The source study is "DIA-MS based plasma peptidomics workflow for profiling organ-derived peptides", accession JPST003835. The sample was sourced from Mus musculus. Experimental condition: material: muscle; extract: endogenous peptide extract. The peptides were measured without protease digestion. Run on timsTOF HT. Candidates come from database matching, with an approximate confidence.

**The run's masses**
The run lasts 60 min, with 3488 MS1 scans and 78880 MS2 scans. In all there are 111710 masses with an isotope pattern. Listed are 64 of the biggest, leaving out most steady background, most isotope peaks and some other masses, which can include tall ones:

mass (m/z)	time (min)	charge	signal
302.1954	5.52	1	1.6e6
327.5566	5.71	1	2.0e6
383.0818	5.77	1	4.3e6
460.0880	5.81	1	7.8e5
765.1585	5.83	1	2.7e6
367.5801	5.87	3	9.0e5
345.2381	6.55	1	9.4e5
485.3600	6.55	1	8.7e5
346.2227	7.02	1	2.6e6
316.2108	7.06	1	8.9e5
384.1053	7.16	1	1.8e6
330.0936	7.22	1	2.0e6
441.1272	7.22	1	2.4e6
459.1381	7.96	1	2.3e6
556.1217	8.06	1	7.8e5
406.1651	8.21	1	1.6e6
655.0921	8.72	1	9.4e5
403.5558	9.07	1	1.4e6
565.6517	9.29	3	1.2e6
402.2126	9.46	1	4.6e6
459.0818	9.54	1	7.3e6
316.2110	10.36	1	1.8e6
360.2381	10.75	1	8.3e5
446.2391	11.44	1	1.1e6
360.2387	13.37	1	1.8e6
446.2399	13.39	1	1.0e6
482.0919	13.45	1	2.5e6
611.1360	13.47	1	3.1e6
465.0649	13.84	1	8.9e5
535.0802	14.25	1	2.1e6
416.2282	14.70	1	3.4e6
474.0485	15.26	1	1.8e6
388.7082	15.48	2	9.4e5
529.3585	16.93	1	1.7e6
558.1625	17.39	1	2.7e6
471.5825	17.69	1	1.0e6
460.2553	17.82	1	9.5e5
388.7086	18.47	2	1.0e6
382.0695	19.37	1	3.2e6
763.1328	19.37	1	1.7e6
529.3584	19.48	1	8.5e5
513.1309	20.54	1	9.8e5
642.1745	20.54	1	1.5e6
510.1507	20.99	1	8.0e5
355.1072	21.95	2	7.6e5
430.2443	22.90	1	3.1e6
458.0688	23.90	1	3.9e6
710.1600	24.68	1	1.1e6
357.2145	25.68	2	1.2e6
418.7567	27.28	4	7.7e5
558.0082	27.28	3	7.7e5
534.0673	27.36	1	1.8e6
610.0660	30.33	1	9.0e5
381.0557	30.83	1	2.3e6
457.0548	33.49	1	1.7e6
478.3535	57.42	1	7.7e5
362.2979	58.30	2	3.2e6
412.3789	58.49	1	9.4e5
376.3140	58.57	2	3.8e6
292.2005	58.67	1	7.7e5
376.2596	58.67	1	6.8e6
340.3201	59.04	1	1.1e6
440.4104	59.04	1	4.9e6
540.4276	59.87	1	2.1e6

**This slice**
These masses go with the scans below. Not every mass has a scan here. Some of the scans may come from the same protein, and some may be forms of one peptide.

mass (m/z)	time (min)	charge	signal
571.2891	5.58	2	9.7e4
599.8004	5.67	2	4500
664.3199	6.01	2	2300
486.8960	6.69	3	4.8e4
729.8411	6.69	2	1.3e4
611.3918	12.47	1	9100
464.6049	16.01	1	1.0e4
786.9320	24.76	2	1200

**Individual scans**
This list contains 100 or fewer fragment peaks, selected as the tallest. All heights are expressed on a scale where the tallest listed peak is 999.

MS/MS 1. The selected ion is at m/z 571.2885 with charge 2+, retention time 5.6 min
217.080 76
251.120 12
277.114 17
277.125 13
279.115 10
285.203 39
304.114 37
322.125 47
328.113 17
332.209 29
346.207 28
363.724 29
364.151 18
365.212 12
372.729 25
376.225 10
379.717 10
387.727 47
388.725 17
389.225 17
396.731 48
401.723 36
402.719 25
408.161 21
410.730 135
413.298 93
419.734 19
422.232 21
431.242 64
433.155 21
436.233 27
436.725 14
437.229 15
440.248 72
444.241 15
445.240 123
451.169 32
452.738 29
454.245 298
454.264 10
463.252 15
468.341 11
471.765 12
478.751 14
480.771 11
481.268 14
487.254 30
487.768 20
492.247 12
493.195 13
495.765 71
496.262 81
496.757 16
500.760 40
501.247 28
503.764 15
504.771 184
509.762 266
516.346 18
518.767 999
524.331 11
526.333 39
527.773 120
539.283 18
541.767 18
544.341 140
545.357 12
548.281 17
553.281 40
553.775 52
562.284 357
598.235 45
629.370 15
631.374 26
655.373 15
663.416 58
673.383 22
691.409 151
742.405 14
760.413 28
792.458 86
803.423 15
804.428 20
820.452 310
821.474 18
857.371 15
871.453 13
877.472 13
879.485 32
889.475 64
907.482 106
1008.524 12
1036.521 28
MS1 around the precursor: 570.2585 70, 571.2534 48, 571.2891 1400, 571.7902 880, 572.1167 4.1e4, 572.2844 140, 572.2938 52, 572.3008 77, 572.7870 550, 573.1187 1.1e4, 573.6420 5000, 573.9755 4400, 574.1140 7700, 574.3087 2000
Peak annotations: y3 +SES = 322.125, y4 +E = 451.169, y5 +F = 598.235, y7 +KM = 857.371, b2 +RK = 285.203, b3 +K = 413.298, b4 +M = 544.341, b5 +F = 691.409, b5++ = 346.207, b6 +E = 820.452, b6++ = 410.730, b7 +S = 907.482, b7++ = 454.245, b8 +E = 1036.521, b8++ = 518.767, y2-H2O = 217.080, y3-H2O = 304.114, y4-H2O = 433.155, b4-H2O = 526.333, b6-NH3 = 803.423, b6-H2O++ = 401.723, b7-H2O = 889.475, b7-H2O++ = 445.240, b8-H2O++ = 509.762, a4 = 516.346, a5 = 663.416, a6 = 792.458, a7 = 879.485, a8 = 1008.524, prec-H2O++ = 562.284, int MF-CO = 251.120, int MF = 279.115, int FES = 364.151, int MFE = 408.161, int FESE = 493.195
Candidate peptides:
1. RKKMFESES (high, 99%)

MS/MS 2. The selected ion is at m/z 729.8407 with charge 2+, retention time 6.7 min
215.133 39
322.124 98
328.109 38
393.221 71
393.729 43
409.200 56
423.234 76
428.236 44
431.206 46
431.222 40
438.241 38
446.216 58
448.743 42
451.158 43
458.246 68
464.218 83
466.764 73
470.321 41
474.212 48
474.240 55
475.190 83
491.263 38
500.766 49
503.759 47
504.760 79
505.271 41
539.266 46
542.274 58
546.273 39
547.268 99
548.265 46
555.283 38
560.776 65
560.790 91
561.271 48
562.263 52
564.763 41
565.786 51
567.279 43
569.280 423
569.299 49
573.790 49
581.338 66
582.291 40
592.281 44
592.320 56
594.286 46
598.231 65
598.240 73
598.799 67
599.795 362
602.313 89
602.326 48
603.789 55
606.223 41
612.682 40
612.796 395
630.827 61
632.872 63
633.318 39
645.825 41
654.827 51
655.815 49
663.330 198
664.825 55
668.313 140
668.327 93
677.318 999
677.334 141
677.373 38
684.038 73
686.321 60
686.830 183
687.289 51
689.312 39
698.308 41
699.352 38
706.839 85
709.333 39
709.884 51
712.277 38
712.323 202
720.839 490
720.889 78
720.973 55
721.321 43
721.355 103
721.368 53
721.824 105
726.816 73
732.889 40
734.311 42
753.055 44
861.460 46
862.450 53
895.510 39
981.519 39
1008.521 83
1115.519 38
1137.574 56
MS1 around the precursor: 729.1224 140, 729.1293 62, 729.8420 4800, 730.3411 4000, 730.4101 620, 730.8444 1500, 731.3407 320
Against scan 1, the neutral mass is about 317.10 Da heavier. Shared peaks include that scan's y3 and y5. Moved by the same mass, divided by the ion's charge: scan 1's b2 to 602.313 (b5 here), b5 to 1008.521 (b8 here), b5++ to 504.760 (b8++ here), b6 to 1137.574 (b9 here), b6++ to 569.280 (b9++ here).
Peak annotations: y3 +SES = 322.124, y5 +FE = 598.231, y10++ = 599.795, b4 = 474.212, b5 +K = 602.313, b7++ +KM = 431.222, b8 +F = 1008.521, b8++ = 504.760, b9 +E = 1137.574, b9++ = 569.280, b10++ +S = 612.796, b11++ +E = 677.318, y11-NH3++ = 655.815, b9-NH3++ = 560.776, b10-H2O++ = 603.789, b11-H2O++ = 668.313, a4 = 446.216, prec-H2O++ = 720.839, prec-NH3++ = 721.321, int GRKK = 470.321
Candidate peptides:
1. MEGRKKMFESES (high, 99%)

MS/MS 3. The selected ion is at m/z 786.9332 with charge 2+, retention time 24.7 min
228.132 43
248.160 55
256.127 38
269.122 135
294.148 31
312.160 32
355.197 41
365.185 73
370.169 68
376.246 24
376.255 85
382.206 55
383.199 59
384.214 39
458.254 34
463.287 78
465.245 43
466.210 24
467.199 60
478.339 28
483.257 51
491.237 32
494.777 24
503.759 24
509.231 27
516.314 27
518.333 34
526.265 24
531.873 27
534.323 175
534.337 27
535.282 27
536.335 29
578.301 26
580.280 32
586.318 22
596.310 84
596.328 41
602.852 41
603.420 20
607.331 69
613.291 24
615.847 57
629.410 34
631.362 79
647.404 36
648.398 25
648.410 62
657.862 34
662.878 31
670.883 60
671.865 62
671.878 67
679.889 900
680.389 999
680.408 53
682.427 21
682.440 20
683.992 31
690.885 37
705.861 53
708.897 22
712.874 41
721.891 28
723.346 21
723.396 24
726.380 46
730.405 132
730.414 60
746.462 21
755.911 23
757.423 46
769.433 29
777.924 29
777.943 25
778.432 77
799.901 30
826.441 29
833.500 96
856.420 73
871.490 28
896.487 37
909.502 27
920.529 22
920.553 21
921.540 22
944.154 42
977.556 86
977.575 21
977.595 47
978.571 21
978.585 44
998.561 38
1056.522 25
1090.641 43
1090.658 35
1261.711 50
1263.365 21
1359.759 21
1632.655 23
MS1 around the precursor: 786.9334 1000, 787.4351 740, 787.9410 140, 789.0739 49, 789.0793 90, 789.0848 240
Peak annotations: y2 +TK = 248.160, y3 +K = 376.255, y4 +S = 463.287, y5 +A = 534.323, y6 +L = 647.404, y8 +SV = 833.500, y9 +S = 920.553, y10 +G = 977.556, y11 +L = 1090.641, y12++ +N = 602.852, y13 +G = 1261.711, y13++ = 631.362, y14++ +P = 679.889, y15++ +T = 730.405, b3 +[Acetyl]-ATP = 312.160, b6 +GNL = 596.310, y5-H2O = 516.314, y6-H2O = 629.410, y14-H2O++ = 670.883, y15-NH3++ = 721.891, b3-H2O = 294.148, b6-H2O = 578.301, prec-H2O++ = 777.924, prec-NH3++ = 778.432, int TPG = 256.127, int PGN = 269.122, int TPGN = 370.169, int PGNL = 382.206, y14++ iso1 = 680.389
Candidate peptides:
1. [Acetyl]-ATPGNLGSSVLASKTK (high, 99%)

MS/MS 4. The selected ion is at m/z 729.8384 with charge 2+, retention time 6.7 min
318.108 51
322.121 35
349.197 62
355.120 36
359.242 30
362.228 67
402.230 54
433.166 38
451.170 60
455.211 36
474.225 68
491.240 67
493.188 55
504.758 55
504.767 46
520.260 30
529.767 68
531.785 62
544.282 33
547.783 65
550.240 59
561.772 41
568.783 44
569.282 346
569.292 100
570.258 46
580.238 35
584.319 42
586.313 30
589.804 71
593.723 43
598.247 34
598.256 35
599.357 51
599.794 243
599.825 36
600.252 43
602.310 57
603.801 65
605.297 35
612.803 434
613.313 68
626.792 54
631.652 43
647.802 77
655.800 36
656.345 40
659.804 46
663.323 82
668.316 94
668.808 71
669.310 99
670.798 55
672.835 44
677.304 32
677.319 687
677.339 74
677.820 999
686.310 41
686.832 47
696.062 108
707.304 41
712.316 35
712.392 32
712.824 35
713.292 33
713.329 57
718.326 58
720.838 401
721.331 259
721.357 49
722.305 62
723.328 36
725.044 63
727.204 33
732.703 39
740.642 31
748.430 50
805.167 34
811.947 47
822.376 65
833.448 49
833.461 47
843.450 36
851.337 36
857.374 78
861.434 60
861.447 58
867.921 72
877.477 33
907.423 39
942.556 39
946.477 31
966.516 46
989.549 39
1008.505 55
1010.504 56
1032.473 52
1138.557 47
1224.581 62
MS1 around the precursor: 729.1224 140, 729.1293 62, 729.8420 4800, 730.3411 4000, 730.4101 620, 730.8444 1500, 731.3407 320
Same precursor as scan 2 and at about the same time. Recurring here: scan 2's b5, b8, b8++, b9++, b10++, b11++, y3 and y10++.
Peak annotations: y3 +SES = 322.121, y4 +E = 451.170, y5 +F = 598.247, y7 +KM = 857.374, y10++ +GRK = 599.794, b3 +MEG = 318.108, b5 +RK = 602.310, b7 +KM = 861.447, b8 +F = 1008.505, b8++ = 504.758, b9++ +E = 569.282, b10 +S = 1224.581, b10++ = 612.803, b11++ +E = 677.319, y11-NH3++ = 655.800, b6-H2O = 712.392, b10-H2O++ = 603.801, b11-H2O++ = 668.316, b11-NH3++ = 668.808, a7 = 833.448, prec-H2O++ = 720.838, prec-NH3++ = 721.331, b11-NH3++ iso1 = 669.310, b11++ iso1 = 677.820
Candidate peptides:
1. MEGRKKMFESES (high, 99%)

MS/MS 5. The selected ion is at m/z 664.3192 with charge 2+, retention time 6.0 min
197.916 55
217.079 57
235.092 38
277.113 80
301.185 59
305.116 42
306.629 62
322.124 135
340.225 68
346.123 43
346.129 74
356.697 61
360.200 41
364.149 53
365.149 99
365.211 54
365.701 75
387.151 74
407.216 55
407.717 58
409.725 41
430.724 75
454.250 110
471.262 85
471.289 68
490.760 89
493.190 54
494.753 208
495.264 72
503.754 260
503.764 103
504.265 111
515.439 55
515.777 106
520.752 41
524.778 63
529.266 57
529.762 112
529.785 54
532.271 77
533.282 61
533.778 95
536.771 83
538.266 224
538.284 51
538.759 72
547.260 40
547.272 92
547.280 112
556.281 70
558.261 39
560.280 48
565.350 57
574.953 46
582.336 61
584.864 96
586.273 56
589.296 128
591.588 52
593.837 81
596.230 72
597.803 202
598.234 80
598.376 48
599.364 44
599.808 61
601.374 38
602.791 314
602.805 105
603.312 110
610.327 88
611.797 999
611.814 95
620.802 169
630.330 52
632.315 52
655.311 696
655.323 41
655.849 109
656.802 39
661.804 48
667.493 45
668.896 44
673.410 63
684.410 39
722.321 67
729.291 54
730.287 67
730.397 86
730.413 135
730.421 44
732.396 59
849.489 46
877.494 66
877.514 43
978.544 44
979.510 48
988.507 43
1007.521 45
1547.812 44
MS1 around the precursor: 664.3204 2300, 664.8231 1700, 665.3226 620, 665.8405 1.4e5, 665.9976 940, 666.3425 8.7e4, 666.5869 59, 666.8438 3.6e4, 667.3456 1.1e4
Against scan 4, this peptide measures about 131.04 Da lighter. Shared peaks include scan 4's y3, y5 and y10++. Moved by the same mass, divided by the ion's charge: scan 4's b5 to 471.262 (b4 here), b7 to 730.397 (b6 here), b9++ to 503.764 (b8++ here), b10++ to 547.280 (b9++ here), b11++ to 611.797 (b10++ here).
Peak annotations: y2 +ES = 235.092, y3 +S = 322.124, y5 +FE = 598.234, y10++ = 599.808, b4 = 471.262, b5 +K = 599.364, b6 +M = 730.397, b6++ = 365.701, b8++ +FE = 503.764, b9++ +S = 547.280, b10++ +E = 611.797, y2-H2O = 217.079, b5-NH3 = 582.336, b6-H2O++ = 356.697, b7-NH3++ = 430.724, b8-H2O = 988.507, b8-H2O++ = 494.753, b9-H2O++ = 538.266, b9-NH3++ = 538.759, b10-H2O++ = 602.791, prec-H2O++ = 655.311, int ESE = 346.123, int FES = 364.149, int FESE = 493.190, b8++ iso1 = 504.265
Candidate peptides:
1. EGRKKMFESES (fairly high, 90%)

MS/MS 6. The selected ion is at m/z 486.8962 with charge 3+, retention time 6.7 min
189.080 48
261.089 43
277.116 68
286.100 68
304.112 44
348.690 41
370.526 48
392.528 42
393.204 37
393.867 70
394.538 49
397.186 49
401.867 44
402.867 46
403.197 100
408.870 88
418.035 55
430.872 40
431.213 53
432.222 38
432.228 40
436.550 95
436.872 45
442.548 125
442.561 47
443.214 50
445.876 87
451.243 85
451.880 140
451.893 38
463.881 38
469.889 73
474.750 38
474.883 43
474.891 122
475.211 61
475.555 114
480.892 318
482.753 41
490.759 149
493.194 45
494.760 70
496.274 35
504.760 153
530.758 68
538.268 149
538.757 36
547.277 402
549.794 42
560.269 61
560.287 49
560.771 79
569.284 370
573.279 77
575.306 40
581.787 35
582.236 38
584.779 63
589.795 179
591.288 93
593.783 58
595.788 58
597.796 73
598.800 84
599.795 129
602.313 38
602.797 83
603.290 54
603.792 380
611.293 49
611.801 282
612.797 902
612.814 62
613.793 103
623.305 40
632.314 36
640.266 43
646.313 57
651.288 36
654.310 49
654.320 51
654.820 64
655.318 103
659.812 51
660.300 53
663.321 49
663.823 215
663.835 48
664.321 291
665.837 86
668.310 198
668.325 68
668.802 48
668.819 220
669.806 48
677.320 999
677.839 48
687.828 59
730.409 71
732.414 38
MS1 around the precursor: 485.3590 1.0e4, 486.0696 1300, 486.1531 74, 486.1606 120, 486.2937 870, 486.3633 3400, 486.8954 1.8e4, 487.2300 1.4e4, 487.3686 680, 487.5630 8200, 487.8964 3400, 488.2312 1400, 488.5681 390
Same neutral mass as scan 2, at another charge and at about the same time. Recurring here: that scan's b5, b8++, b9++, b10++, b11++ and y10++.
Peak annotations: y10++ = 599.795, y11++ +E = 664.321, y11+++ = 443.214, b2 +ME = 261.089, b5 +GRK = 602.313, b6 +K = 730.409, b8++ +MF = 504.760, b9++ +E = 569.284, b10++ +S = 612.797, b11++ +E = 677.320, y3-H2O = 304.112, y10-NH3++ = 591.288, y11-H2O++ = 655.318, b9-H2O++ = 560.269, b9-NH3++ = 560.771, b10-H2O++ = 603.792, b11-H2O++ = 668.310, b11-NH3++ = 668.802, prec-H2O+++ = 480.892, int FESE = 493.194
Candidate peptides:
1. MEGRKKMFESES (high, 99%)

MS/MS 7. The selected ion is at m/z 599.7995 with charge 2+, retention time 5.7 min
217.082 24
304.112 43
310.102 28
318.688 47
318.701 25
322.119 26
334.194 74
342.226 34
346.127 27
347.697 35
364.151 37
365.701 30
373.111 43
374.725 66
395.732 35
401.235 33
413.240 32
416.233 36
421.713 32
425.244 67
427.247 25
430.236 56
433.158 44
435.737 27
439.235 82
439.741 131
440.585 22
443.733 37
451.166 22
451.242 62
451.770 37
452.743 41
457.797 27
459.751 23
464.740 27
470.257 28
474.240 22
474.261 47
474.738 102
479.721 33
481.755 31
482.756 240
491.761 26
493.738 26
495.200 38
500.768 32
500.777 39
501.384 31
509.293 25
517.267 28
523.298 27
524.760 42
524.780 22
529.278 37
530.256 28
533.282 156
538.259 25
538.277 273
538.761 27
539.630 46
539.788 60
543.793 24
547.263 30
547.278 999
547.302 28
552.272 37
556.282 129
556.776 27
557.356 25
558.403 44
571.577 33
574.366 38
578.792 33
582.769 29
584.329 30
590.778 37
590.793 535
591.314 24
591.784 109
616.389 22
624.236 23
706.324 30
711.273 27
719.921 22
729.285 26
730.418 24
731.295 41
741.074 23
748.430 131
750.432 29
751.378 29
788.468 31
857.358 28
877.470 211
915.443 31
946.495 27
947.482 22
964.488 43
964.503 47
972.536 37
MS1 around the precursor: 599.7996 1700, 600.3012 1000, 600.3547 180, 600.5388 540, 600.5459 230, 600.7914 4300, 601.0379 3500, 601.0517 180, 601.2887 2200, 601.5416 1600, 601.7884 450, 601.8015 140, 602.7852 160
Relative to scan 1, this peptide measures about 57.02 Da heavier. Recurring here: scan 1's y3, y4 and y7. Shifted by that mass, divided by the ion's charge: scan 1's b2 to 342.226 (b3 here), b5 to 748.430 (b6 here), b6 to 877.470 (b7 here), b6++ to 439.235 (b7++ here), b7 to 964.503 (b8 here).
Peak annotations: y3 +SES = 322.119, y4 +E = 451.166, y6 +MF = 729.285, y7 +K = 857.358, b3 +GRK = 342.226, b6 +KMF = 748.430, b7 +E = 877.470, b7++ = 439.235, b8 +S = 964.503, b8++ = 482.756, b9++ +E = 547.278, y2-H2O = 217.082, y3-H2O = 304.112, y4-H2O = 433.158, y6-H2O = 711.273, b5-NH3 = 584.329, b6-H2O = 730.418, b7-H2O++ = 430.236, b8-H2O = 946.495, b8-NH3 = 947.482, b8-NH3++ = 474.240, b9-H2O++ = 538.277, b9-NH3++ = 538.761, prec-H2O++ = 590.793, int ESE = 346.127, int FES = 364.151
Candidate peptides:
1. GRKKMFESES (high, 99%)

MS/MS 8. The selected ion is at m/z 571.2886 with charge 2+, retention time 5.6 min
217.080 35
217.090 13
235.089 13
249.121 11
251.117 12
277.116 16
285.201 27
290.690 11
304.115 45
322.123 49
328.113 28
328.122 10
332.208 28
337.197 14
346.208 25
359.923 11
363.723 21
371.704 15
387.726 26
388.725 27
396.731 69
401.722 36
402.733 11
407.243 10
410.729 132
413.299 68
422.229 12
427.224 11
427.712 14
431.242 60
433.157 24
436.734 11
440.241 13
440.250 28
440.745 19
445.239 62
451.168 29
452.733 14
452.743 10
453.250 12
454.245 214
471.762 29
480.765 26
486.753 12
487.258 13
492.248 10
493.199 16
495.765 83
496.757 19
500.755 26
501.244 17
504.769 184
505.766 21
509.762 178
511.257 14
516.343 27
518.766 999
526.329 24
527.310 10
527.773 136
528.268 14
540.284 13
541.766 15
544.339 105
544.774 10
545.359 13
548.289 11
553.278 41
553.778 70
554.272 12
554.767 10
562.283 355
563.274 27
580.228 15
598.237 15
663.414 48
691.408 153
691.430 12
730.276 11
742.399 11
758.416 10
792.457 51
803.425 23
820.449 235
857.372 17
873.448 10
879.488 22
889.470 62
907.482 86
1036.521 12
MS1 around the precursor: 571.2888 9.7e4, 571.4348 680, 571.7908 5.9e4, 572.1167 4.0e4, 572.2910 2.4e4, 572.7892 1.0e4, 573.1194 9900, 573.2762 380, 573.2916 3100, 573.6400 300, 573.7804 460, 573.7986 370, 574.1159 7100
The same precursor as scan 1 and at about the same time. Recurring here: scan 1's b7, b7++, b8, b8++, y3, y4, y5 and y7.
Peak annotations: y3 +SES = 322.123, y4 +E = 451.168, y5 +F = 598.237, y7 +KM = 857.372, b2 +RK = 285.201, b3 +K = 413.299, b4 +M = 544.339, b5 +F = 691.408, b5++ = 346.208, b6 +E = 820.449, b6++ = 410.729, b7 +S = 907.482, b7++ = 454.245, b8 +E = 1036.521, b8++ = 518.766, y2-H2O = 217.080, y3-H2O = 304.115, y4-H2O = 433.157, y5-H2O = 580.228, b4-H2O = 526.329, b4-NH3 = 527.310, b6-NH3 = 803.425, b6-H2O++ = 401.722, b7-H2O = 889.470, b7-H2O++ = 445.239, b8-H2O++ = 509.762, a4 = 516.343, a5 = 663.414, a6 = 792.457, a7 = 879.488, prec-H2O++ = 562.283, int FE-CO = 249.121, int FE = 277.116
Candidate peptides:
1. RKKMFESES (high, 99%)

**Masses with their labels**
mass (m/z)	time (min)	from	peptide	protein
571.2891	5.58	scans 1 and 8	RKKMFESES	Tnni2
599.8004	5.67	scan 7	GRKKMFESES	Tnni2
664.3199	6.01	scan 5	EGRKKMFESES	Tnni2
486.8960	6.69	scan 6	MEGRKKMFESES	Tnni2
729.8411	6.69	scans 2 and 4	MEGRKKMFESES	Tnni2
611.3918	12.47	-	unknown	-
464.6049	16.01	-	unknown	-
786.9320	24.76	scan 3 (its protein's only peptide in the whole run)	[Acetyl]-ATPGNLGSSVLASKTK	Pip4k2a (rests on one peptide)

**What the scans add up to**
- Scans 1, 2, 4, 5, 6, 7 and 8: 4 peptides of Troponin I, fast skeletal muscle (Tnni2, P13412). These scans cover residues 171-182 of its 182 residues.